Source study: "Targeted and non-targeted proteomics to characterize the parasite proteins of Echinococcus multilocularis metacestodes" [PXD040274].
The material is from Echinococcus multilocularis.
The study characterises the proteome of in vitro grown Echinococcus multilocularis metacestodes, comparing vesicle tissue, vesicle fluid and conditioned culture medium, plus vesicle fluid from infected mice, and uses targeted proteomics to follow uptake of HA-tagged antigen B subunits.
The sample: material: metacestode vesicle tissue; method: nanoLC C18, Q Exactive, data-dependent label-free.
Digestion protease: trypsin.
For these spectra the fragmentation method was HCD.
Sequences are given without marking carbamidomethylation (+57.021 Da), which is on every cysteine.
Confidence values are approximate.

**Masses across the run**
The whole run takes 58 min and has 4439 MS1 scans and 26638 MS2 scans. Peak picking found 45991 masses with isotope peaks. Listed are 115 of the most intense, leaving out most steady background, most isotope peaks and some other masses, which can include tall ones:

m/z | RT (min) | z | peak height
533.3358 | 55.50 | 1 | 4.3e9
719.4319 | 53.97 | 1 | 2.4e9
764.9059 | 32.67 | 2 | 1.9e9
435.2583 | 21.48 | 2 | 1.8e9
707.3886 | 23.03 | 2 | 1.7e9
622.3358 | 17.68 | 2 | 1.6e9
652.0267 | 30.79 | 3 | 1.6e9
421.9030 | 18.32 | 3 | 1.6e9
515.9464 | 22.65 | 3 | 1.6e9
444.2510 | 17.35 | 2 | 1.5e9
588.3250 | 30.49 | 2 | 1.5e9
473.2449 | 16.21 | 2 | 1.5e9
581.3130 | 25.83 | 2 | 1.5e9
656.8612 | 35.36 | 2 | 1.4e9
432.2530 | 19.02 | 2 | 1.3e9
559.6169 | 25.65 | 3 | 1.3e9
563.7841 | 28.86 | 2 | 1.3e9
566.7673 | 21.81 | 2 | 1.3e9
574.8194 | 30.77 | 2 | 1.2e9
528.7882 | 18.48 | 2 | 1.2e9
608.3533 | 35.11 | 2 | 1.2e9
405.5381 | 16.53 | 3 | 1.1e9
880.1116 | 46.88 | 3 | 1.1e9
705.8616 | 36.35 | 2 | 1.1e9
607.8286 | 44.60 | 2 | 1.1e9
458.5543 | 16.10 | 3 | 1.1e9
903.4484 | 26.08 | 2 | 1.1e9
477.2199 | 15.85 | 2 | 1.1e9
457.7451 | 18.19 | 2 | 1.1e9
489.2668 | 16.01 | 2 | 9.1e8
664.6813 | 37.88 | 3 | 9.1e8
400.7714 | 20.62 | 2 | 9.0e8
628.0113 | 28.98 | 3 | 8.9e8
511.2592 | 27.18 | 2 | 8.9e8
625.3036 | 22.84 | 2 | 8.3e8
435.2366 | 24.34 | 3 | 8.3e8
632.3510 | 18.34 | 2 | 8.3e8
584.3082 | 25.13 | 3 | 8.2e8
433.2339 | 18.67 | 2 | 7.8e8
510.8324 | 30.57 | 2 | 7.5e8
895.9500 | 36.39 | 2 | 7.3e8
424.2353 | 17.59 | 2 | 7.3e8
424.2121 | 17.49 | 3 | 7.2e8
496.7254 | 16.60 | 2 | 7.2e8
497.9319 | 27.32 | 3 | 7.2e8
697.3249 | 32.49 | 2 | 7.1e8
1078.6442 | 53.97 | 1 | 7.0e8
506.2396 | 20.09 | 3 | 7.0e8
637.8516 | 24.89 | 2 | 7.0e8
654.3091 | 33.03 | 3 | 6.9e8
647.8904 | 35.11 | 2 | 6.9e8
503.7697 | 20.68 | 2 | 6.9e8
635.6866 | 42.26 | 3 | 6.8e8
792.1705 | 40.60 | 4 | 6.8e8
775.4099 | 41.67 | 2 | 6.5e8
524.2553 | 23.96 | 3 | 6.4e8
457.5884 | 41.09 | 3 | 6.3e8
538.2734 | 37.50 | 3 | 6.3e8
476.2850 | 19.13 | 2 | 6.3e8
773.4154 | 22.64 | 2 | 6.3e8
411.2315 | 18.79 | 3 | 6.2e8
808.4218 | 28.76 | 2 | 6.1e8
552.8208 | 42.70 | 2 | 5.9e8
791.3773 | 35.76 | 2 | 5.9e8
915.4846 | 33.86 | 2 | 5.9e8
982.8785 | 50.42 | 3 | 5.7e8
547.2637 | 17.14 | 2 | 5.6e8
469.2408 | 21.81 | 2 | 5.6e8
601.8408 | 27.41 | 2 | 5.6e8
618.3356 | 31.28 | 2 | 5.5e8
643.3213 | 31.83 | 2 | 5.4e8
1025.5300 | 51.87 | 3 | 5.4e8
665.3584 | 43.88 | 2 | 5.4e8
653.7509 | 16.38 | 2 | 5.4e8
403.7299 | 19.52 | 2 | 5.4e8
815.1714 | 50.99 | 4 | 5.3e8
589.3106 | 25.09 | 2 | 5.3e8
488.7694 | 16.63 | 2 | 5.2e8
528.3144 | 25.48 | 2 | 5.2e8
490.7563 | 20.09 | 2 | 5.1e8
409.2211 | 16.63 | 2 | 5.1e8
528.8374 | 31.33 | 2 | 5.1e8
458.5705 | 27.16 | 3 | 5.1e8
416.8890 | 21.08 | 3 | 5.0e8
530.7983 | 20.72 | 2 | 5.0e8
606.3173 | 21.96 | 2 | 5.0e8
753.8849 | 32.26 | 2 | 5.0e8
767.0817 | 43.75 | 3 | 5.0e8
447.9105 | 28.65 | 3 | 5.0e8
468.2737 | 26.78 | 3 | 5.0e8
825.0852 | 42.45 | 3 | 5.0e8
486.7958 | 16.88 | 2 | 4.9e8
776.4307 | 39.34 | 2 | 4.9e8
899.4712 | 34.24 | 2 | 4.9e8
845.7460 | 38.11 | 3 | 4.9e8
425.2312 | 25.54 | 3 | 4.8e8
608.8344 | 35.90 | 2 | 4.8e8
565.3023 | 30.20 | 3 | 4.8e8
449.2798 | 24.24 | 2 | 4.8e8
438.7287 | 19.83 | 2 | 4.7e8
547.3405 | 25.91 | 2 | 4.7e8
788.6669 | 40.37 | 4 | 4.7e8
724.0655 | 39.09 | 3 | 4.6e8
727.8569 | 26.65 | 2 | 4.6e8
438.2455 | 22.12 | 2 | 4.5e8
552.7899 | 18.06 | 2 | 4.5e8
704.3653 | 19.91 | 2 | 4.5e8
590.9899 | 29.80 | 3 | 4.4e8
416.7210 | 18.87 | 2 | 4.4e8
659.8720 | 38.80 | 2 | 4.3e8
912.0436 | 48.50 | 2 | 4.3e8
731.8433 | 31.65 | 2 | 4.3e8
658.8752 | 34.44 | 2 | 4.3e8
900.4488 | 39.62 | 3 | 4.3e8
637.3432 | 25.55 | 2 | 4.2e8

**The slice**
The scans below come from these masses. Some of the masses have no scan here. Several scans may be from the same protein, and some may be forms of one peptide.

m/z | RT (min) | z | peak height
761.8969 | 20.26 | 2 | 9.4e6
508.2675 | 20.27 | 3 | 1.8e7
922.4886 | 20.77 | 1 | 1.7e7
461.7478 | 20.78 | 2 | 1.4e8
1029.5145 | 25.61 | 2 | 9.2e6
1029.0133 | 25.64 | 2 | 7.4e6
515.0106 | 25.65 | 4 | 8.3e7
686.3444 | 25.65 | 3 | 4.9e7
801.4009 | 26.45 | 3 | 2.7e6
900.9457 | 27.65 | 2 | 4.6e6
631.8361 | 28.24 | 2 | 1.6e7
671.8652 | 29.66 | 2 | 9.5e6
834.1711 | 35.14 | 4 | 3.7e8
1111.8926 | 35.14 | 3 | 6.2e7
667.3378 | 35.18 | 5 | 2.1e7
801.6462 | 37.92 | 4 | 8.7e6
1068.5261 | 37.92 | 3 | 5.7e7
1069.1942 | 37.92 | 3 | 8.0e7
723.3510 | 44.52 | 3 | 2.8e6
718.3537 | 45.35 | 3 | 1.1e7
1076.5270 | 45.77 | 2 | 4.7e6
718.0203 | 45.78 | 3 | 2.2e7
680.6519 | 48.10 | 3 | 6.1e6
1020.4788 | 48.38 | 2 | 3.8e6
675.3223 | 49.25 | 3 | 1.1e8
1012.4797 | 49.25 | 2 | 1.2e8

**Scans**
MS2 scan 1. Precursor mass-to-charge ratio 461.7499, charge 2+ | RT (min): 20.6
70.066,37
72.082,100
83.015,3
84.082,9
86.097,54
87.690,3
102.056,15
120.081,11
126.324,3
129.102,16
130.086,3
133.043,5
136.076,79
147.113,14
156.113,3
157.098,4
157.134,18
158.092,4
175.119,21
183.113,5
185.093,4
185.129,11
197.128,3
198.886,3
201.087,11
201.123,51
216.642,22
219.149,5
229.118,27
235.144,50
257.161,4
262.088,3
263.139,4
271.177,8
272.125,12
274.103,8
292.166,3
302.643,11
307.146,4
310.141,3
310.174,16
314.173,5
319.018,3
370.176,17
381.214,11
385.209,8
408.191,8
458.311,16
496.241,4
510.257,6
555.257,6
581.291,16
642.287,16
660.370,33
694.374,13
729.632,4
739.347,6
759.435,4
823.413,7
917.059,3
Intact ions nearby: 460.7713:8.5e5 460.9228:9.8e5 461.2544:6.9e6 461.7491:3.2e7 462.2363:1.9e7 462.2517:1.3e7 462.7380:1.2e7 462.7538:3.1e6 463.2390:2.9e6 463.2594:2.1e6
Proposed peptide: VEIAEAYK - near certain, 99%
Marked peaks: 72.08 immonium V, 84.08 immonium K-NH3, 86.10 immonium L/I, 102.06 immonium E, 129.10 y1-H2O, 130.09 y1-NH3, 136.08 immonium Y, 147.11 y1, 201.09 internal AE, 201.12 a2, 229.12 b2, 272.13 internal AEA, 292.17 y2-H2O, 310.17 y2, 314.17 internal EIA, 381.21 y3, 385.21 internal IAEA, 510.26 y4, 581.29 y5, 694.37 y6, 823.41 y7
Probably mixed in: LAPSFTCK, charge 2, m/z 462.24; its peaks: 185.13 b2, 307.15 y2, 408.19 y3, 555.26 y4, 642.29 y5, 739.35 y6

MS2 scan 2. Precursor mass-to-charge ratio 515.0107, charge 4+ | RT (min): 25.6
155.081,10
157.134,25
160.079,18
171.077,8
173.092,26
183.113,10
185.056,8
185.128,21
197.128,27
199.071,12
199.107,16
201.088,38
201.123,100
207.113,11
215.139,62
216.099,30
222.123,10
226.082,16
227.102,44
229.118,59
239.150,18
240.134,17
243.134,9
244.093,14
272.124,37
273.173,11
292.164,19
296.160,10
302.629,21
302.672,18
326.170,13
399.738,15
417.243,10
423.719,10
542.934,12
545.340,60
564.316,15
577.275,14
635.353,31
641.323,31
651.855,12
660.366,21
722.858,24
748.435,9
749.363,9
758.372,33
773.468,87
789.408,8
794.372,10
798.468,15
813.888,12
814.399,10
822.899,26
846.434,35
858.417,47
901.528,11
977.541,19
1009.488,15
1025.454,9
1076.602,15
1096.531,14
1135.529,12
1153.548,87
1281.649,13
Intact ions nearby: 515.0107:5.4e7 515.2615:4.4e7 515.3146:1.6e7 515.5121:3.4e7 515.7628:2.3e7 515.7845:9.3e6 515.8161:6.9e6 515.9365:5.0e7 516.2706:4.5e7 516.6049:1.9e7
Proposed peptide: VEIAEAYKGSYGEDLREK - near certain, 99%
Marked peaks: 157.13 internal IA-CO, 173.09 internal AE-CO, 185.13 internal IA, 201.09 internal AE, 201.12 a2, 215.14 internal EI-CO, 229.12 b2, 243.13 internal EI, 272.12 internal AEA, 273.17 y4²⁺, 292.16 internal YK, 423.72 y7²⁺, 545.34 y4, 577.28 y10²⁺, 641.32 y11²⁺, 660.37 y5, 722.86 y12²⁺, 749.36 y13-H2O²⁺, 758.37 y13²⁺, 789.41 y6, 813.89 y14-H2O²⁺, 822.90 y14²⁺, 846.43 y7, 858.42 y15²⁺, 1009.49 y8, 1096.53 y9, 1135.53 y10-H2O, 1153.55 y10, 1281.65 y11
Probably mixed in: NEPEVGTAIAASMKK, charge 3, m/z 515.94; its peaks: 244.09 b2, 564.32 y5, 635.35 y6, 748.44 y7, 977.54 y10

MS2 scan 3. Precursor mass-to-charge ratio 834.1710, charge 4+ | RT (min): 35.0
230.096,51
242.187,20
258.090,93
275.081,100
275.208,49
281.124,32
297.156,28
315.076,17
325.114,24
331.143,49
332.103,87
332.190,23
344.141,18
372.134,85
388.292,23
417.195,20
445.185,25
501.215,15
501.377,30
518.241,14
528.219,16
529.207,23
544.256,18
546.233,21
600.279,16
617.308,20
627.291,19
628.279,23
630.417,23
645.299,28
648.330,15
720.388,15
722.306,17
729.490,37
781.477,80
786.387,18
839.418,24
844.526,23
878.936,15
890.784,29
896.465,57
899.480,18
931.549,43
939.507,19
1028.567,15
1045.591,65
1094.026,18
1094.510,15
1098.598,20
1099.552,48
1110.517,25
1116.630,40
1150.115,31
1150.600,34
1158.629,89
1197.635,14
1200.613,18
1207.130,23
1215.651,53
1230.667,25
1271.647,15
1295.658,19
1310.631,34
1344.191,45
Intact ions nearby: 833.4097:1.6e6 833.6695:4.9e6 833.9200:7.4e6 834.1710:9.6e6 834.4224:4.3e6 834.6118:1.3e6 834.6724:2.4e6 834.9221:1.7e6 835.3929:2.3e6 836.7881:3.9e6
Proposed peptide: VTNCGLPCNPTLRPYPNFNANSDVELLKK selected as M+2 - near certain, 99%
Marked peaks: 275.21 y2, 297.16 b3-H2O, 331.14 internal CGL, 332.10 internal NCG, 372.13 internal PCN, 388.29 y3, 445.19 internal NCGL, 501.38 y4, 544.26 internal PNFNA, 617.31 a6, 627.29 b6-H2O, 628.28 b6-NH3, 630.42 y5, 645.30 b6, 729.49 y6, 844.53 y7, 896.47 y23³⁺, 931.55 y8, 1028.57 y9-NH3, 1045.59 y9, 1116.63 y10, 1150.12 y20-NH3²⁺, 1158.63 y20²⁺, 1207.13 y21-NH3²⁺, 1215.65 y21²⁺, 1230.67 y11, 1295.66 y22²⁺, 1344.19 y23²⁺

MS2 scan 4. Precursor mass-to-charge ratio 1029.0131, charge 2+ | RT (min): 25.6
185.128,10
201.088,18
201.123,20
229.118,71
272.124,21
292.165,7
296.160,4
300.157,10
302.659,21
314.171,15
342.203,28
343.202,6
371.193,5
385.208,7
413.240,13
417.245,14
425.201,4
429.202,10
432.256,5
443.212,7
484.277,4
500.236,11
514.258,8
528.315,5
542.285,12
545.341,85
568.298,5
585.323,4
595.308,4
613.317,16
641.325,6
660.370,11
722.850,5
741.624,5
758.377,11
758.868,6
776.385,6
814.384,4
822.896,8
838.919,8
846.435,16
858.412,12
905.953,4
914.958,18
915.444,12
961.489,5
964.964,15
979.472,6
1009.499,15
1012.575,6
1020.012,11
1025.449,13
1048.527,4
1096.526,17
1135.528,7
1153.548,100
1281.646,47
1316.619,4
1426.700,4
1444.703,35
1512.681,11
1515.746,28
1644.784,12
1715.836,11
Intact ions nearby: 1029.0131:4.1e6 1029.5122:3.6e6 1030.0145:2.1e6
Same neutral mass as scan 2, in a different charge state and at about the same time. Shared peaks include scan 2's y9, y10, y11, y11²⁺, y12²⁺, y13²⁺, y14²⁺ and y15²⁺.
Proposed peptide: VEIAEAYKGSYGEDLREK - near certain, 99%
Marked peaks: 185.13 internal IA, 201.09 internal AE, 201.12 a2, 229.12 b2, 272.12 internal AEA, 292.17 internal YK, 296.16 internal EIA-H2O, 314.17 internal EIA, 342.20 b3, 385.21 internal IAEA, 413.24 b4, 432.26 y3, 443.21 internal EIAE, 514.26 internal EDLR, 528.32 y4-NH3, 542.29 b5, 545.34 y4, 585.32 a6, 595.31 b6-H2O, 613.32 b6, 641.33 y11²⁺, 660.37 y5, 722.85 y12²⁺, 758.38 y13²⁺, 776.39 b7, 814.38 y14-NH3²⁺, 822.90 y14²⁺, 846.44 y7, 858.41 y15²⁺, 905.95 y16-H2O²⁺, 914.96 y16²⁺, 961.49 b9, 979.47 y17²⁺, 1009.50 y8, 1020.01 p-H2O²⁺, 1048.53 b10, 1096.53 y9, 1135.53 y10-H2O, 1153.55 y10, 1281.65 y11, 1426.70 y12-H2O, 1444.70 y12, 1512.68 b14, 1515.75 y13, 1644.78 y14, 1715.84 y15

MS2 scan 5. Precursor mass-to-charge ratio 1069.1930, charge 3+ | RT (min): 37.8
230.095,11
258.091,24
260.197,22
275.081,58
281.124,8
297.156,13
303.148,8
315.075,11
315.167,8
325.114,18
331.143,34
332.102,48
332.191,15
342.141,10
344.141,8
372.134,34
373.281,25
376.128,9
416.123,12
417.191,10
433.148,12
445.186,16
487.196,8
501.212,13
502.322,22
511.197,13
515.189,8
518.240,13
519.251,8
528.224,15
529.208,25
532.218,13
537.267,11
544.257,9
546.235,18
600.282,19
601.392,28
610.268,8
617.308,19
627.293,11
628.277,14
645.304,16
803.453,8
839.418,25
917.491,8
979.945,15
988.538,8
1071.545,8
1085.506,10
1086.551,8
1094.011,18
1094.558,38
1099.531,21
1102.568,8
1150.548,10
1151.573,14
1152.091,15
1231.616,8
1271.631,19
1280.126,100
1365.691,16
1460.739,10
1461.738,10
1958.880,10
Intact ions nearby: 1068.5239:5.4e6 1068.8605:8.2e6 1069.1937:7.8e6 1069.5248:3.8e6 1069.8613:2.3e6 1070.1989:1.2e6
Proposed peptide: VTNCGLPCNPTLRPYPNFNANSDVELLK selected as M+2 - near certain, 98%
Marked peaks: 260.20 y2, 297.16 b3-H2O, 315.17 b3, 331.14 internal CGL, 332.10 internal NCG, 372.13 internal PCN, 373.28 y3, 376.13 internal TNC, 433.15 internal TNCG, 445.19 internal NCGL, 502.32 y4, 515.19 b5-NH3, 532.22 b5, 601.39 y5, 617.31 a6, 627.29 b6-H2O, 628.28 b6-NH3, 645.30 b6, 803.45 y7, 917.49 y8, 988.54 y9, 1094.56 y19²⁺, 1099.53 b19-H2O²⁺, 1102.57 y10, 1231.62 y21²⁺, 1271.63 y22-NH3²⁺, 1280.13 y22²⁺, 1460.74 y13, 1461.74 y13 13C

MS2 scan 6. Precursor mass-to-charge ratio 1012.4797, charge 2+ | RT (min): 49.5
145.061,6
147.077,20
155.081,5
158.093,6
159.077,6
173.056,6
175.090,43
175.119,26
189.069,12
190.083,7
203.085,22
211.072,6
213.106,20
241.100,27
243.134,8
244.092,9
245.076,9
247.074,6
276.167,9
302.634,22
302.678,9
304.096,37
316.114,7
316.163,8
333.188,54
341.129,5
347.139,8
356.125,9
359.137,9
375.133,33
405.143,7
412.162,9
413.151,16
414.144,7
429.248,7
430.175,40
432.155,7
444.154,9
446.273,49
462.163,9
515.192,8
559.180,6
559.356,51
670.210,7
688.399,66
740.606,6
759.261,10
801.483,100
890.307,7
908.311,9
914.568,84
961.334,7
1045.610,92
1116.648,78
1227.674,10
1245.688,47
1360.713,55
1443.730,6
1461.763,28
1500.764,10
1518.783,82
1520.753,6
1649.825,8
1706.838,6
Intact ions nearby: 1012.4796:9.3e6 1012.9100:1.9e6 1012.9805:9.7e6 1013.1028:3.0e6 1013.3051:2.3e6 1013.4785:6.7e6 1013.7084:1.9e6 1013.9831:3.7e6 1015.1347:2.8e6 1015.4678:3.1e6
Proposed peptide: AMDGMGTDEAMIIEILGTR - near certain, 99%
Marked peaks: 145.06 internal DG-CO, 158.09 y1-NH3, 159.08 internal GT, 173.06 internal DG, 175.09 a2, 175.12 y1, 189.07 internal GM, 203.09 b2, 243.13 internal IE, 245.08 internal DE, 247.07 internal MD, 276.17 y2, 304.10 internal MDG, 316.11 internal DEA, 316.16 y3-NH3, 333.19 y3, 347.14 a4, 375.13 b4, 405.14 internal MGTD, 429.25 y4-NH3, 446.27 y4, 559.36 y5, 688.40 y6, 801.48 y7, 890.31 b9-H2O, 908.31 b9, 914.57 y8, 961.33 b10-H2O, 1045.61 y9, 1116.65 y10, 1227.67 y11-H2O, 1245.69 y11, 1360.71 y12, 1461.76 y13, 1500.76 y14-H2O, 1518.78 y14, 1649.83 y15, 1706.84 y16

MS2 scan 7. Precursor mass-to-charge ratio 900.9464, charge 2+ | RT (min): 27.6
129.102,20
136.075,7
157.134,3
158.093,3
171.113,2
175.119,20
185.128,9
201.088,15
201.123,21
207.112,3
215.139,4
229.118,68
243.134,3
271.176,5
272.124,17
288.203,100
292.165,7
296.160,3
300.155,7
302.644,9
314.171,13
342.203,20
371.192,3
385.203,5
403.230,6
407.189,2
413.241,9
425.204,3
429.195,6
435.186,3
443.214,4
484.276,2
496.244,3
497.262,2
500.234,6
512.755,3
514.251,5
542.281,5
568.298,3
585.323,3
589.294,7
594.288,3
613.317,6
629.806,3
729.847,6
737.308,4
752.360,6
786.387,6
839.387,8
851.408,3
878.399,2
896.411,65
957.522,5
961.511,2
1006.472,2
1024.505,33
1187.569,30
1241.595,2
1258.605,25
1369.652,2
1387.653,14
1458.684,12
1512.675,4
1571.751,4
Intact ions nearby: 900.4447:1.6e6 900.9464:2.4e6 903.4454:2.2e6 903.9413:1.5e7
Proposed peptide: VEIAEAYKGSYGEDLR selected as M+1 - near certain, 99%
Marked peaks: 136.08 immonium Y, 157.13 internal IA-CO, 158.09 y1-NH3, 175.12 y1, 185.13 internal IA, 201.09 internal AE, 201.12 a2, 215.14 internal EI-CO, 229.12 b2, 243.13 internal EI, 271.18 y2-NH3, 272.12 internal AEA, 288.20 y2, 292.17 internal YK, 296.16 internal EIA-H2O, 314.17 internal EIA, 342.20 b3, 403.23 y3, 413.24 b4, 435.19 internal AEAY, 443.21 internal EIAE, 512.76 y9²⁺, 542.28 b5, 585.32 a6, 589.29 y5, 594.29 y10²⁺, 613.32 b6, 629.81 y11²⁺, 729.85 y13²⁺, 752.36 y6, 786.39 y14²⁺, 839.39 y7, 878.40 y8-H2O, 896.41 y8, 1024.51 y9, 1187.57 y10, 1258.61 y11, 1387.65 y12, 1458.68 y13, 1512.68 b14

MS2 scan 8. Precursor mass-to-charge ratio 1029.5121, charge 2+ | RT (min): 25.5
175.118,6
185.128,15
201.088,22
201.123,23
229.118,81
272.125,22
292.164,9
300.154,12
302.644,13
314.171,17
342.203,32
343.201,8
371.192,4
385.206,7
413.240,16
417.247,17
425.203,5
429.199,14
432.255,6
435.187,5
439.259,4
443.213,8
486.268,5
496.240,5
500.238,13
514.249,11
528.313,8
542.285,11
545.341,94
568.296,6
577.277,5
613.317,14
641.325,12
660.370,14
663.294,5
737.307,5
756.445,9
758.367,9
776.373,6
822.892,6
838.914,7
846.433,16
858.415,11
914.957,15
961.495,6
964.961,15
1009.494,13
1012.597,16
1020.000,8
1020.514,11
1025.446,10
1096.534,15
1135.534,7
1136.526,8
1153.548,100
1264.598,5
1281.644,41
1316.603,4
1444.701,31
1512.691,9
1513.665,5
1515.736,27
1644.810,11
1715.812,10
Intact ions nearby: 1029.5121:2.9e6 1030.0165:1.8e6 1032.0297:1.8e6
Proposed peptide: VEIAEAYKGSYGEDLREK selected as M+1 - near certain, 99%
Marked peaks: 185.13 internal IA, 201.09 internal AE, 201.12 a2, 229.12 b2, 272.13 internal AEA, 292.16 internal YK, 314.17 internal EIA, 342.20 b3, 385.21 internal IAEA, 413.24 b4, 432.26 y3, 435.19 internal AEAY, 443.21 internal EIAE, 528.31 y4-NH3, 542.29 b5, 545.34 y4, 577.28 y10²⁺, 613.32 b6, 641.33 y11²⁺, 660.37 y5, 758.37 y13²⁺, 776.37 b7, 822.89 y14²⁺, 846.43 y7, 858.42 y15²⁺, 914.96 y16²⁺, 961.50 b9, 1009.49 y8, 1020.00 p-H2O²⁺, 1020.51 p-NH3²⁺, 1096.53 y9, 1135.53 y10-H2O, 1136.53 y10-NH3, 1153.55 y10, 1264.60 y11-NH3, 1281.64 y11, 1444.70 y12, 1512.69 b14, 1515.74 y13, 1644.81 y14, 1715.81 y15

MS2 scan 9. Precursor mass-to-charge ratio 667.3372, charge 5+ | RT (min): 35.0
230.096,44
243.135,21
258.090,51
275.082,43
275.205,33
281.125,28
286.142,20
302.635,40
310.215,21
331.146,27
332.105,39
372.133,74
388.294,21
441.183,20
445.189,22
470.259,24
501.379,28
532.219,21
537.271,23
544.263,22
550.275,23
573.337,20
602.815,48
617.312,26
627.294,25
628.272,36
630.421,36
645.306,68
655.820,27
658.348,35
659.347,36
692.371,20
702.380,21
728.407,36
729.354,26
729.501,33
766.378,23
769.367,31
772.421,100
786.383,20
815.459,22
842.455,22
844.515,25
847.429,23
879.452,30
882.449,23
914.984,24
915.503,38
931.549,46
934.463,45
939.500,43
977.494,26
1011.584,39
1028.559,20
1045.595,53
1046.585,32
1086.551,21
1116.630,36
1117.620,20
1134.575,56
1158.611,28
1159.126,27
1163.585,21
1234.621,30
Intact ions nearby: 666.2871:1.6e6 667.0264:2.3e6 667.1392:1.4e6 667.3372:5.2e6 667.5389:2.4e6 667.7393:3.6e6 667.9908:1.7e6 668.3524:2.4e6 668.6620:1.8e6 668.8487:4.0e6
Proposed peptide: VTNCGLPCNPTLRPYPNFNANSDVELLKK selected as M+1 - likely, 70%; alternatively VTNCGLPCNPTLRPYPNFN[+0.9840]ANSDVELLKK - long shot, 10%; alternatively something unlisted - long shot, 20%
Marked peaks for the first candidate: 275.21 y2, 331.15 internal CGL, 332.11 internal NCG, 372.13 internal PCN, 388.29 y3, 445.19 internal NCGL, 501.38 y4, 532.22 b5, 617.31 a6, 627.29 b6-H2O, 628.27 b6-NH3, 630.42 y5, 645.31 b6, 728.41 internal PTLRPY, 729.50 y6, 844.52 y7, 931.55 y8, 1028.56 y9-NH3, 1045.60 y9, 1116.63 y10, 1158.61 y20²⁺

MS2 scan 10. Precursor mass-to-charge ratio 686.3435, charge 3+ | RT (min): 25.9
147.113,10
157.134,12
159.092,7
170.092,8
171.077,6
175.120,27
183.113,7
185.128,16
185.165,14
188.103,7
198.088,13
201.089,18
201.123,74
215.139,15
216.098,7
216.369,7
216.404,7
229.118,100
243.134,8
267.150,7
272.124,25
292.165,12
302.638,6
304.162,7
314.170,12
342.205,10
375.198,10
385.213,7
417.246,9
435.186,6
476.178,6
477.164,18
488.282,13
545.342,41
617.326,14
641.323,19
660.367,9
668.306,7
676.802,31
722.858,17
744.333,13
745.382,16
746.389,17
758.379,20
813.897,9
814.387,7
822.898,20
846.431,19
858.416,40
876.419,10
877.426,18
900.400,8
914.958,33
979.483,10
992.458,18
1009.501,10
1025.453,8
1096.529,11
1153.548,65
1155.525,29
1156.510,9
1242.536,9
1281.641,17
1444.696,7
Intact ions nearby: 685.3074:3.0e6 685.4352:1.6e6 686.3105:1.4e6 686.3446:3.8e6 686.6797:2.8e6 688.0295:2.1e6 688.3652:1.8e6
Same neutral mass as scan 4, at another charge and at about the same time. Shared peaks include scan 4's y11²⁺, y12, y12²⁺, y13²⁺, y14²⁺, y15²⁺, y16²⁺ and y17²⁺.
Proposed peptide: VEIAEAYKGSYGEDLREK - near certain, 99%
Marked peaks: 147.11 y1, 157.13 internal IA-CO, 185.13 internal IA, 201.09 internal AE, 201.12 a2, 215.14 internal EI-CO, 229.12 b2, 243.13 internal EI, 272.12 internal AEA, 292.17 internal YK, 314.17 internal EIA, 342.21 b3, 435.19 internal AEAY, 545.34 y4, 641.32 y11²⁺, 660.37 y5, 722.86 y12²⁺, 758.38 y13²⁺, 813.90 y14-H2O²⁺, 814.39 y14-NH3²⁺, 822.90 y14²⁺, 846.43 y7, 858.42 y15²⁺, 914.96 y16²⁺, 979.48 y17²⁺, 1009.50 y8, 1096.53 y9, 1153.55 y10, 1281.64 y11, 1444.70 y12

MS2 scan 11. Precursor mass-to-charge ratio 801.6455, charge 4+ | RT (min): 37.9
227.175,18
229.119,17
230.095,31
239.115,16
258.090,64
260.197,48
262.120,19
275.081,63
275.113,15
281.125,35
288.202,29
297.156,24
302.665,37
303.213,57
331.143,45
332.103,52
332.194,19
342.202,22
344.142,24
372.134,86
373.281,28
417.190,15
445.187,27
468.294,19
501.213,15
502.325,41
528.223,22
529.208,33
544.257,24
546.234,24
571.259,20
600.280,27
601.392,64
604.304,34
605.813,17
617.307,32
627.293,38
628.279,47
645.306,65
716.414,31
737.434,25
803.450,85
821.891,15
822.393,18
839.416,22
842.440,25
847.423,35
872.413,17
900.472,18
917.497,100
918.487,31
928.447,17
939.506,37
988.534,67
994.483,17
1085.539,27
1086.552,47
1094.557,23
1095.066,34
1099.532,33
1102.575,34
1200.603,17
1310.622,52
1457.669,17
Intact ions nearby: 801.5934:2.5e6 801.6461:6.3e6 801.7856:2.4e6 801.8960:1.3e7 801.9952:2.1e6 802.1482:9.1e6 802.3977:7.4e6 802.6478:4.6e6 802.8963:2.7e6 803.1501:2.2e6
Proposed peptide: VTNCGLPCNPTLRPYPNFNANSDVELLK - very likely, 90%
Marked peaks: 260.20 y2, 297.16 b3-H2O, 331.14 internal CGL, 332.10 internal NCG, 342.20 internal VEL, 372.13 internal PCN, 373.28 y3, 445.19 internal NCGL, 468.29 internal PTLR, 502.33 y4, 601.39 y5, 617.31 a6, 627.29 b6-H2O, 628.28 b6-NH3, 645.31 b6, 716.41 y6, 803.45 y7, 872.41 b15²⁺, 900.47 y8-NH3, 917.50 y8, 988.53 y9, 1085.54 y10-NH3, 1099.53 b19-H2O²⁺, 1102.58 y10

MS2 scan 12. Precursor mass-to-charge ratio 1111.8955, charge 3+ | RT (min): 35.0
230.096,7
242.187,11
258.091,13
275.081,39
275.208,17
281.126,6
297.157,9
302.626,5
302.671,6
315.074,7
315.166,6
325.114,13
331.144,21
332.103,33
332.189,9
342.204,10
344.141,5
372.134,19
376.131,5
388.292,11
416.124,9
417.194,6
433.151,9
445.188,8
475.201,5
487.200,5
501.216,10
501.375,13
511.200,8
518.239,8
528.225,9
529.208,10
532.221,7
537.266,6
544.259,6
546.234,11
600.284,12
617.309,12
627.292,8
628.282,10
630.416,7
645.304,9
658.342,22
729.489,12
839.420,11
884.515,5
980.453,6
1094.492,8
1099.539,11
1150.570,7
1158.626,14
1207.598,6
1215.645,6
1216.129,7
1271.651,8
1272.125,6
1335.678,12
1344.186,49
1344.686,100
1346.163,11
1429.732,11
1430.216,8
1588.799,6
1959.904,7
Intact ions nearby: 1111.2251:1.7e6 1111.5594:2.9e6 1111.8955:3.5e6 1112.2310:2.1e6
Proposed peptide: VTNCGLPCNPTLRPYPNFNANSDVELLKK selected as M+2 - very likely, 85%; alternatively something unlisted - long shot, 15%
Marked peaks: 275.21 y2, 297.16 b3-H2O, 315.17 b3, 331.14 internal CGL, 332.10 internal NCG, 342.20 internal VEL, 372.13 internal PCN, 376.13 internal TNC, 388.29 y3, 433.15 internal TNCG, 445.19 internal NCGL, 475.20 b4, 501.38 y4, 532.22 b5, 617.31 a6, 627.29 b6-H2O, 628.28 b6-NH3, 630.42 y5, 645.30 b6, 729.49 y6, 1158.63 y20²⁺, 1215.65 y21²⁺, 1335.68 y23-NH3²⁺, 1344.19 y23²⁺, 1344.69 y23²⁺ 13C

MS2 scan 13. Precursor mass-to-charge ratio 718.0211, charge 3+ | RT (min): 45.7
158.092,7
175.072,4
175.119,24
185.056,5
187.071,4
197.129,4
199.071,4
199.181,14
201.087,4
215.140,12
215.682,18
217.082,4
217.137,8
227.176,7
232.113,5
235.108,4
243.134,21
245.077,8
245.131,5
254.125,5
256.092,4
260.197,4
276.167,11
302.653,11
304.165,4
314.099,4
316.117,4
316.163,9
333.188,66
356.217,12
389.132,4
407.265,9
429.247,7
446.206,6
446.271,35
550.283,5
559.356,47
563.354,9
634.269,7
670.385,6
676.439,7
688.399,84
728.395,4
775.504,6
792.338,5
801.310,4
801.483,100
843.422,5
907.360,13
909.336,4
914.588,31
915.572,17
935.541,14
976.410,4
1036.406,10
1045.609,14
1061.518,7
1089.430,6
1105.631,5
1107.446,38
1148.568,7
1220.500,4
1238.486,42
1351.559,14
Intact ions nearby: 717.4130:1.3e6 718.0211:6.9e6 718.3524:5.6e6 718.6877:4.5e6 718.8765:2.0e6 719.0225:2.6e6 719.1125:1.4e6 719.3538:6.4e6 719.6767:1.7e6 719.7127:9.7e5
Compared with scan 6, the neutral mass is about 128.10 Da heavier. Shared peaks include that scan's y1, y2, y3, y4, y5, y6, y7 and y9. Moved by the same mass: that scan's b9 to 1036.41 (b10 here).
Proposed peptide: KAMDGMGTDEAMIIEILGTR - near certain, 99%
Marked peaks: 158.09 y1-NH3, 175.12 y1, 199.07 internal TD-H2O, 199.18 internal II-CO, 201.09 internal EA, 215.14 internal IE-CO, 217.08 internal TD, 217.14 internal MI-CO, 227.18 internal II, 243.13 internal IE, 245.08 internal DE, 245.13 internal MI, 276.17 y2, 316.12 internal DEA, 316.16 y3-NH3, 333.19 y3, 356.22 internal IIE, 429.25 y4-NH3, 446.21 b4, 446.27 y4, 559.36 y5, 634.27 b6, 670.39 y6-H2O, 688.40 y6, 792.34 b8, 801.48 y7, 907.36 b9, 1036.41 b10, 1045.61 y9, 1089.43 b11-H2O, 1107.45 b11, 1238.49 b12, 1351.56 b13
Probably mixed in: DSEGLCVIGVFLK, charge 2, m/z 718.88; its peaks: 260.20 y2, 389.13 b4, 407.27 y3, 563.35 y5, 676.44 y6, 775.50 y7, 935.54 y8

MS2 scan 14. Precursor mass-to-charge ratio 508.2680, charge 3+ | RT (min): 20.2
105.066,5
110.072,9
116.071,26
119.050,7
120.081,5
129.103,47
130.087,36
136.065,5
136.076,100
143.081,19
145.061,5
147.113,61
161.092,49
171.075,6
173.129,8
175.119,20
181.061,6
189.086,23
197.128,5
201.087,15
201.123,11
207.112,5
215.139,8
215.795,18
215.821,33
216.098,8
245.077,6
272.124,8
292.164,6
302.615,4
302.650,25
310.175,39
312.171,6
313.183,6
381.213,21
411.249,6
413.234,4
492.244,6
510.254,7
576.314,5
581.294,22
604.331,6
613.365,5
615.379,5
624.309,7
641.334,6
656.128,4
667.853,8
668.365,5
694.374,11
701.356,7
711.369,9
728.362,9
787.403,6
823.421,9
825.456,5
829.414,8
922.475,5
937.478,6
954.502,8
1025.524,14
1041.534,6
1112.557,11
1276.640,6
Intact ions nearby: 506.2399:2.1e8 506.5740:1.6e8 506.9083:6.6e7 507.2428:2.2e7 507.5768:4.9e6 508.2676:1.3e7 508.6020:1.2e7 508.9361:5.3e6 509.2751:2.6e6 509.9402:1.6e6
Relative to scan 1, the neutral mass is about 600.30 Da heavier. Shared peaks include scan 1's y1, y2, y3, y4, y5, y6 and y7. Shifted by that mass: scan 1's b2 to 829.41 (b7 here).
Proposed peptide: TSQQRVEIAEAYK - near certain, 99%
Marked peaks: 129.10 y1-H2O, 130.09 y1-NH3, 136.08 immonium Y, 147.11 y1, 161.09 a2, 171.08 b2-H2O, 189.09 b2, 201.09 internal AE, 216.10 internal SQ, 272.12 internal AEA, 292.16 y2-H2O, 310.18 y2, 381.21 y3, 492.24 y4-H2O, 510.25 y4, 581.29 y5, 667.85 y11²⁺, 694.37 y6, 711.37 y12²⁺, 823.42 y7, 829.41 b7, 922.48 y8

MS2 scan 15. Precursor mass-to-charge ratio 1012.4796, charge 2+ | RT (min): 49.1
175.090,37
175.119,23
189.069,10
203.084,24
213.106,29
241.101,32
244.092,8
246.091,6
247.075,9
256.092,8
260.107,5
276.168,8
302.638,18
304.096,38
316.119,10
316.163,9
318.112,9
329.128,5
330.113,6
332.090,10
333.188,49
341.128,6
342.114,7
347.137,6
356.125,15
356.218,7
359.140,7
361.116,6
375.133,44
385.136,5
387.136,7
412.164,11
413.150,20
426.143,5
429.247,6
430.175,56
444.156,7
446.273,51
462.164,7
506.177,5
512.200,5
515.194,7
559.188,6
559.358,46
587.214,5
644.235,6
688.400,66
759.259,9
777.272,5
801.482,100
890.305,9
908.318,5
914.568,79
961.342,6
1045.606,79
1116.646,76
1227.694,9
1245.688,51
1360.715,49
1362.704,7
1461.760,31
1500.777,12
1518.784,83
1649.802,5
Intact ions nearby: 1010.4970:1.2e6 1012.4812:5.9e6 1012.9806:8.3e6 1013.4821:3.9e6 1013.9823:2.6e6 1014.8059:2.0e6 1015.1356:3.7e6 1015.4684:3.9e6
Same precursor as scan 6 and at about the same time. Recurring here: scan 6's y7, y8, y9, y10, y11, y12, y13 and y14.
Proposed peptide: AMDGMGTDEAMIIEILGTR - near certain, 99%
Marked peaks: 175.09 a2, 175.12 y1, 189.07 internal GM, 203.08 b2, 246.09 internal GMG, 247.08 internal MD, 276.17 y2, 304.10 internal MDG, 316.16 y3-NH3, 318.11 b3, 333.19 y3, 347.14 a4, 356.22 internal IIE, 361.12 internal DGMG, 375.13 b4, 429.25 y4-NH3, 446.27 y4, 506.18 b5, 559.36 y5, 688.40 y6, 801.48 y7, 890.31 b9-H2O, 908.32 b9, 914.57 y8, 961.34 b10-H2O, 1045.61 y9, 1116.65 y10, 1245.69 y11, 1360.72 y12, 1461.76 y13, 1500.78 y14-H2O, 1518.78 y14

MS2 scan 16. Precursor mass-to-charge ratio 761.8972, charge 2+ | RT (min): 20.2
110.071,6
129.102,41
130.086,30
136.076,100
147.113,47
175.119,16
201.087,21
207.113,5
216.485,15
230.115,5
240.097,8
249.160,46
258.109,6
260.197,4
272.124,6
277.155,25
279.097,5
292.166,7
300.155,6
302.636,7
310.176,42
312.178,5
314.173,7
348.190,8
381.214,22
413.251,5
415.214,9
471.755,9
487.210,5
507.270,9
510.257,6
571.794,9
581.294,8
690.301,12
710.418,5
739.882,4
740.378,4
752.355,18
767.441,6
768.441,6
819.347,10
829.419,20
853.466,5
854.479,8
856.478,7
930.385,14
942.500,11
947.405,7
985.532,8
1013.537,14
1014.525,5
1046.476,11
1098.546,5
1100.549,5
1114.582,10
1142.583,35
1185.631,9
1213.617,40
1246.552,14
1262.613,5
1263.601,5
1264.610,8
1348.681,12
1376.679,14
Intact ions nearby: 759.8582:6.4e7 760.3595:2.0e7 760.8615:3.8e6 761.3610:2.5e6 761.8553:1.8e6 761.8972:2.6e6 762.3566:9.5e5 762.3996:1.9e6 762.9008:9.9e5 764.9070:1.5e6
Same neutral mass as scan 14, at another charge and at about the same time. The peaks in common include that scan's b7, y1, y2, y3, y4 and y5.
Proposed peptide: TSQQRVEIAEAYK - near certain, 99%
Marked peaks: 129.10 y1-H2O, 130.09 y1-NH3, 136.08 immonium Y, 147.11 y1, 201.09 internal AE, 272.12 internal AEA, 292.17 y2-H2O, 310.18 y2, 314.17 internal EIA, 381.21 y3, 415.21 b7²⁺, 471.76 b8²⁺, 507.27 b9²⁺, 510.26 y4, 571.79 b10²⁺, 581.29 y5, 829.42 b7, 942.50 b8, 1013.54 b9, 1114.58 a10, 1142.58 b10, 1185.63 a11, 1213.62 b11, 1348.68 a12, 1376.68 b12
Probably mixed in: YLAEVQEGEQNDK, charge 2, m/z 761.85; its peaks: 277.16 b2, 348.19 b3, 690.30 y6, 819.35 y7, 947.41 y8, 1046.48 y9, 1246.55 y11

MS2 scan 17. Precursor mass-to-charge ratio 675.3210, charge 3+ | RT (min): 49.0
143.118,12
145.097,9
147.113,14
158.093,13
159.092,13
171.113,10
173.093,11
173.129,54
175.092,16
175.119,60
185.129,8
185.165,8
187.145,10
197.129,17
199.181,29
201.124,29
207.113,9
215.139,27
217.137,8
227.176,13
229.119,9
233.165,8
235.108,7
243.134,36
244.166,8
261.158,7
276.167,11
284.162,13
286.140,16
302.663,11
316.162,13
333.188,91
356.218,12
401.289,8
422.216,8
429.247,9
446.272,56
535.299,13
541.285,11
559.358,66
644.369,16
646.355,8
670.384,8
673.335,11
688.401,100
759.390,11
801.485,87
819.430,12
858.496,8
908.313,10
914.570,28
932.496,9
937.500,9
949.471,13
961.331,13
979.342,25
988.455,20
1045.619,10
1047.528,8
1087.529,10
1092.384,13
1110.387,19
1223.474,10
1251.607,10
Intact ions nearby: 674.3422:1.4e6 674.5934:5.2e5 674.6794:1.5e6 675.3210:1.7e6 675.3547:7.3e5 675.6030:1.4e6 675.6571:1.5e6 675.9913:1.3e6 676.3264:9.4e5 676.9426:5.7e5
Same neutral mass as scan 15, in a different charge state and at about the same time. Shared peaks include that scan's y2, y3, y4, y5, y6, y7, y8 and y9.
Proposed peptide: AMDGMGTDEAMIIEILGTR - near certain, 99%
Marked peaks: 143.12 internal LG-CO, 158.09 y1-NH3, 171.11 internal LG, 175.09 a2, 175.12 y1, 199.18 internal II-CO, 215.14 internal IE-CO, 227.18 internal II, 243.13 internal IE, 276.17 y2, 316.16 y3-NH3, 333.19 y3, 356.22 internal IIE, 429.25 y4-NH3, 446.27 y4, 559.36 y5, 670.38 y6-H2O, 688.40 y6, 801.49 y7, 908.31 b9, 914.57 y8, 961.33 b10-H2O, 979.34 b10, 1045.62 y9, 1092.38 b11-H2O, 1110.39 b11, 1223.47 b12

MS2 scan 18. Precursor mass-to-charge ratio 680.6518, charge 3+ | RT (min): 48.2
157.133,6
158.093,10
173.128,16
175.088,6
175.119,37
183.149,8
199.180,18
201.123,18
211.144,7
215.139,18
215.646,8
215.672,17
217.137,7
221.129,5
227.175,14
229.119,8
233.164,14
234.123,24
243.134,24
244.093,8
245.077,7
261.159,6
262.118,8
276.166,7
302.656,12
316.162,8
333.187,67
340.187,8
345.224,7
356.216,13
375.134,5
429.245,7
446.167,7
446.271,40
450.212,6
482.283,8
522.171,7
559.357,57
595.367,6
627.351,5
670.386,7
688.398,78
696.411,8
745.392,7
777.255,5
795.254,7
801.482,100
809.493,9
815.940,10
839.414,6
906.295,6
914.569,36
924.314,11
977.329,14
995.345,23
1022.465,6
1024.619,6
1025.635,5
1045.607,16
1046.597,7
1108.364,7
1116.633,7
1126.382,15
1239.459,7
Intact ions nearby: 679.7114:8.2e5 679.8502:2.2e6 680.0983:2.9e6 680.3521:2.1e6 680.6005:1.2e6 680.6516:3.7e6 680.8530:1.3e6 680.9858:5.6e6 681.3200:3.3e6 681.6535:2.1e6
Against scan 6, this peptide measures about 15.99 Da heavier. The peaks in common include that scan's y3, y4, y5, y6, y7, y8, y9 and y10. Moved by the same mass: that scan's b9 to 924.31.
Proposed peptide: AMDGM[+15.9949]GTDEAMIIEILGTR - very likely, 90%; alternatively AM[+15.9949]DGMGTDEAMIIEILGTR - long shot, 10%
Marked peaks for the first candidate: 158.09 y1-NH3, 175.09 a2, 175.12 y1, 199.18 internal II-CO, 215.14 internal IE-CO, 227.18 internal II, 243.13 internal IE, 245.08 internal DE, 276.17 y2, 316.16 y3-NH3, 333.19 y3, 356.22 internal IIE, 375.13 b4, 429.25 y4-NH3, 446.27 y4, 522.17 b5, 559.36 y5, 670.39 y6-H2O, 688.40 y6, 777.26 b8-H2O, 795.25 b8, 801.48 y7, 906.30 b9-H2O, 914.57 y8, 924.31 b9, 977.33 b10-H2O, 995.35 b10, 1045.61 y9, 1108.36 b11-H2O, 1116.63 y10, 1126.38 b11, 1239.46 b12

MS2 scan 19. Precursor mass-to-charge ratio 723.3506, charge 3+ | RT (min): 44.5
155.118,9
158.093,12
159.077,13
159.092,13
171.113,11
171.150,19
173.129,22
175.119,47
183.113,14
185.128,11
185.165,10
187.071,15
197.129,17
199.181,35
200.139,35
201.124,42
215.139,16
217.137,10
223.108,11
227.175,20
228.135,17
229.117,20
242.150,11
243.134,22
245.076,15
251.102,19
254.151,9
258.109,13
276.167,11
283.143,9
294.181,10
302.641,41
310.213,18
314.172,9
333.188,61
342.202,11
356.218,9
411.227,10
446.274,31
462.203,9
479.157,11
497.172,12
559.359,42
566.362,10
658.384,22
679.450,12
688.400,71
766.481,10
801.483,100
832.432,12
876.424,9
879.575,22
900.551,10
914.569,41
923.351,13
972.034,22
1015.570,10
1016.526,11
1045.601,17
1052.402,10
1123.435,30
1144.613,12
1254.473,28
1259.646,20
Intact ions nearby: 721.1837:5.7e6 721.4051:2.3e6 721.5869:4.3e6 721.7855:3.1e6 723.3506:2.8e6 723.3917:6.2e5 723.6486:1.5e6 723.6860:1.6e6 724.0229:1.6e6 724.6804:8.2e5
Relative to scan 13, this peptide measures about 15.99 Da heavier. The peaks in common include that scan's y1, y2, y3, y4, y5, y6, y7 and y9. Shifted by that mass: that scan's b4 to 462.20, b9 to 923.35, b10 to 1052.40, b11 to 1123.44, b12 to 1254.47.
Proposed peptide: KAM[+15.9949]DGMGTDEAMIIEILGTR - likely, 70%; alternatively KAMDGM[+15.9949]GTDEAMIIEILGTR - long shot, 25%
Marked peaks for the first candidate: 158.09 y1-NH3, 159.08 internal GT, 171.11 internal LG, 175.12 y1, 183.11 b2-NH3, 199.18 internal II-CO, 200.14 b2, 215.14 internal IE-CO, 227.18 internal II, 243.13 internal IE, 245.08 internal DE, 276.17 y2, 333.19 y3, 356.22 internal IIE, 446.27 y4, 462.20 b4, 559.36 y5, 688.40 y6, 801.48 y7, 914.57 y8, 923.35 b9, 1045.60 y9, 1052.40 b10, 1123.44 b11, 1254.47 b12

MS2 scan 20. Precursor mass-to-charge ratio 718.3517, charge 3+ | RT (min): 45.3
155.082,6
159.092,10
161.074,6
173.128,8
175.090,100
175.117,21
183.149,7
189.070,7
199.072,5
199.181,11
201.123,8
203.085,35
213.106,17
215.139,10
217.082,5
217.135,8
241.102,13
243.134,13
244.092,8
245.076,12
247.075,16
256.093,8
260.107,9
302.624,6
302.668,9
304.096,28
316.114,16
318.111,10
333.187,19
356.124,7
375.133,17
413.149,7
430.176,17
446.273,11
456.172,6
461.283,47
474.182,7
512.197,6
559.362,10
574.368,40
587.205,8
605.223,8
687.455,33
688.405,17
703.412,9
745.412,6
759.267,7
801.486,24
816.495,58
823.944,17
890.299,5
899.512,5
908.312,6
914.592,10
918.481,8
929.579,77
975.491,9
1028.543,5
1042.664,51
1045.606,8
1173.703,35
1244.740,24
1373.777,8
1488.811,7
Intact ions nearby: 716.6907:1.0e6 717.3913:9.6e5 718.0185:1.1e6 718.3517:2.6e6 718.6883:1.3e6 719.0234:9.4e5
Proposed peptide: no confident match

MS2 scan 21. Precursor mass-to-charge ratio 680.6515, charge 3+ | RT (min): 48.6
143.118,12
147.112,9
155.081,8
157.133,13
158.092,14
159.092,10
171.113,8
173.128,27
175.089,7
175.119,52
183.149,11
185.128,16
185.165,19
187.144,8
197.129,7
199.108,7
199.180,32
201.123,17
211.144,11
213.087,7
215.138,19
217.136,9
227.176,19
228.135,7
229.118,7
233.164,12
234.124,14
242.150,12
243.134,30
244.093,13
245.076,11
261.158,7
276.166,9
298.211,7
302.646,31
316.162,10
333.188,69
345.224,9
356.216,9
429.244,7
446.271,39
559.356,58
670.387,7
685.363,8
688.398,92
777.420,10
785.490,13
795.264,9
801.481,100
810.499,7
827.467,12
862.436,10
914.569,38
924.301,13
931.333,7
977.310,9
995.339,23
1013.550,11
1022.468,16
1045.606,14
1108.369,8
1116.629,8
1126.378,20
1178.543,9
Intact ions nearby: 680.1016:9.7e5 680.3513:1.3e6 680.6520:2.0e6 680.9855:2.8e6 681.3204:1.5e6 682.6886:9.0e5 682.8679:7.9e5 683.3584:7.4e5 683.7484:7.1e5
The same precursor as scan 18 and at about the same time. Recurring here: that scan's y2, y3, y4, y5, y6, y7, y8 and y9.
Proposed peptide: AMDGM[+15.9949]GTDEAMIIEILGTR - toss-up, 55%; alternatively AM[+15.9949]DGMGTDEAMIIEILGTR - toss-up, 45%
Marked peaks for the first candidate: 143.12 internal LG-CO, 158.09 y1-NH3, 171.11 internal LG, 175.09 a2, 175.12 y1, 199.18 internal II-CO, 215.14 internal IE-CO, 227.18 internal II, 243.13 internal IE, 245.08 internal DE, 276.17 y2, 316.16 y3-NH3, 333.19 y3, 356.22 internal IIE, 429.24 y4-NH3, 446.27 y4, 559.36 y5, 670.39 y6-H2O, 688.40 y6, 795.26 b8, 801.48 y7, 914.57 y8, 924.30 b9, 995.34 b10, 1045.61 y9, 1108.37 b11-H2O, 1126.38 b11

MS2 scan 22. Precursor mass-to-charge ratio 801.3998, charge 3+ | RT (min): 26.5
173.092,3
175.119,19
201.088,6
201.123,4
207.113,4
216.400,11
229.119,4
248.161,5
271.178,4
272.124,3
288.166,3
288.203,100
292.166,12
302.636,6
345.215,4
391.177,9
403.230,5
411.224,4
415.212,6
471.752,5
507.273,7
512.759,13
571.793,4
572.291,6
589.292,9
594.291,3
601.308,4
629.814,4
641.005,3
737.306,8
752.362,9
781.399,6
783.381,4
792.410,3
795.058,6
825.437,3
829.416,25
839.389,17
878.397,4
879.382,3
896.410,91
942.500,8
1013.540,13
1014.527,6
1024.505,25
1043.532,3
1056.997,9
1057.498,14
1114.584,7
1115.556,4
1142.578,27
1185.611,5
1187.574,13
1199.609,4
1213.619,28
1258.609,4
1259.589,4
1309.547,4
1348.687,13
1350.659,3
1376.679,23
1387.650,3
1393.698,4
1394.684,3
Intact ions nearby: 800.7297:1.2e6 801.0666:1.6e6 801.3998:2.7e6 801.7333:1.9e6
Proposed peptide: TSQQRVEIAEAYKGSYGEDLR selected as M+2 - near certain, 99%
Marked peaks: 173.09 internal AE-CO, 175.12 y1, 201.09 internal AE, 201.12 internal VE-CO, 229.12 internal VE, 271.18 y2-NH3, 272.12 internal AEA, 288.20 y2, 292.17 internal YK, 403.23 y3, 415.21 b7²⁺, 471.75 b8²⁺, 507.27 b9²⁺, 512.76 y9²⁺, 571.79 b10²⁺, 572.29 b10²⁺ 13C, 589.29 y5, 594.29 y10²⁺, 601.31 b5, 629.81 y11²⁺, 752.36 y6, 781.40 b14²⁺, 795.06 p-NH3³⁺, 829.42 b7, 839.39 y7, 878.40 y8-H2O, 879.38 y8-NH3, 896.41 y8, 942.50 b8, 1013.54 b9, 1024.51 y9, 1057.00 b19²⁺, 1057.50 b19²⁺ 13C, 1114.58 a10, 1142.58 b10, 1187.57 y10, 1213.62 b11, 1258.61 y11, 1348.69 a12, 1376.68 b12, 1387.65 y12

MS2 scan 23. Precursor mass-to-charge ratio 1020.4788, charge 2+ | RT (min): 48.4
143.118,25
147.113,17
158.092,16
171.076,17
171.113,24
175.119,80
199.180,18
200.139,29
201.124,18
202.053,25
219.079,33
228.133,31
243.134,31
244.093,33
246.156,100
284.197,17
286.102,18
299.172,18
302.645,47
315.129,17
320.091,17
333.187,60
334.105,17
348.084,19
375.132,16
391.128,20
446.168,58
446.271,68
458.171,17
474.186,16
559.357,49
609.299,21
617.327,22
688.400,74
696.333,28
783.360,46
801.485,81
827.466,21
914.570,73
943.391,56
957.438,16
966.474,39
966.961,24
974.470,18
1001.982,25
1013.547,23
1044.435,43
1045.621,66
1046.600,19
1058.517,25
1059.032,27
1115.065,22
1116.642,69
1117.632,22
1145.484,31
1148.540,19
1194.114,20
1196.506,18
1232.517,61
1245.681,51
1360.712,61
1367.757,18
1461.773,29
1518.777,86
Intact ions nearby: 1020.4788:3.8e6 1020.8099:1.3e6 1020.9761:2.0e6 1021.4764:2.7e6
The same neutral mass as scan 18, in a different charge state and at about the same time. A modification may sit on another residue here, which would move the fragments between the two sites. Recurring here: that scan's y3, y4, y5, y6, y7, y8, y9 and y10.
Proposed peptide: AM[+15.9949]DGMGTDEAMIIEILGTR - near certain, 99%
Marked peaks: 143.12 internal LG-CO, 158.09 y1-NH3, 171.11 internal LG, 175.12 y1, 219.08 b2, 243.13 internal IE, 284.20 internal ILG, 320.09 internal M[+15.9949]DG, 333.19 y3, 334.11 b3, 391.13 b4, 446.27 y4, 458.17 b5-CH4SO, 559.36 y5, 688.40 y6, 801.49 y7, 914.57 y8, 1045.62 y9, 1116.64 y10, 1245.68 y11, 1360.71 y12, 1461.77 y13, 1518.78 y14

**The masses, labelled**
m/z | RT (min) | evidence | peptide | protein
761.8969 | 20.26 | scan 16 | TSQQRVEIAEAYK | Annexin (A0A087VWP5)
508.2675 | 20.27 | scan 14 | TSQQRVEIAEAYK | Annexin (A0A087VWP5)
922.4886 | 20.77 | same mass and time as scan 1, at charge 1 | VEIAEAYK | Annexin (A0A087VWP5)
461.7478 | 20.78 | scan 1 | VEIAEAYK | Annexin (A0A087VWP5)
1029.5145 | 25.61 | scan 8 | VEIAEAYKGSYGEDLREK selected as M+1 | Annexin (A0A087VWP5)
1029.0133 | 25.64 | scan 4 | VEIAEAYKGSYGEDLREK | Annexin (A0A087VWP5)
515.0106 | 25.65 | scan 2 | VEIAEAYKGSYGEDLREK | Annexin (A0A087VWP5)
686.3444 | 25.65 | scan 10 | VEIAEAYKGSYGEDLREK | Annexin (A0A087VWP5)
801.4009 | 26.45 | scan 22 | TSQQRVEIAEAYKGSYGEDLR selected as M+2 | Annexin (A0A087VWP5)
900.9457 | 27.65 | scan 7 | VEIAEAYKGSYGEDLR selected as M+1 | Annexin (A0A087VWP5)
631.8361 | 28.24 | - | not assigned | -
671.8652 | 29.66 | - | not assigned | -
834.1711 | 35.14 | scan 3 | VTNCGLPCNPTLRPYPNFNANSDVELLKK selected as M+2 | Annexin (A0A087VWP5)
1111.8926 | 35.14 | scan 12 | VTNCGLPCNPTLRPYPNFNANSDVELLKK selected as M+2 | Annexin (A0A087VWP5)
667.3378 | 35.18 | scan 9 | VTNCGLPCNPTLRPYPNFNANSDVELLKK selected as M+1 (uncertain) | Annexin (A0A087VWP5), if the peptide is right
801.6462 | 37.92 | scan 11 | VTNCGLPCNPTLRPYPNFNANSDVELLK | Annexin (A0A087VWP5)
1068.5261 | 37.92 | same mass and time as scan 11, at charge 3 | VTNCGLPCNPTLRPYPNFNANSDVELLK | Annexin (A0A087VWP5)
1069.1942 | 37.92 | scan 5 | VTNCGLPCNPTLRPYPNFNANSDVELLK selected as M+2 | Annexin (A0A087VWP5)
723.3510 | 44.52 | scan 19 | KAM[+15.9949]DGMGTDEAMIIEILGTR (site uncertain) | Annexin (A0A087VWP5)
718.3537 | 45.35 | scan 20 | not assigned | -
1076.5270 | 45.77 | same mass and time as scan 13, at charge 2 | KAMDGMGTDEAMIIEILGTR | Annexin (A0A087VWP5)
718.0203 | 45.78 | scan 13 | KAMDGMGTDEAMIIEILGTR | Annexin (A0A087VWP5)
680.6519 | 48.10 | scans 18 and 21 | AMDGM[+15.9949]GTDEAMIIEILGTR (site uncertain) | Annexin (A0A087VWP5)
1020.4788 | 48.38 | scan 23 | AM[+15.9949]DGMGTDEAMIIEILGTR | Annexin (A0A087VWP5)
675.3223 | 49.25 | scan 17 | AMDGMGTDEAMIIEILGTR | Annexin (A0A087VWP5)
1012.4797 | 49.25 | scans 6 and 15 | AMDGMGTDEAMIIEILGTR | Annexin (A0A087VWP5)

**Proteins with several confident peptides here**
- Scans 1, 2, 3, 4, 5, 6, 7, 8, 10, 11, 12, 13, 14, 15, 16, 17, 18, 19, 21, 22 and 23: 9 peptides of Annexin (EmuJ_000041200, A0A087VWP5). These scans cover residues 5-75 of its 348 residues. Scan 9 may belong here too.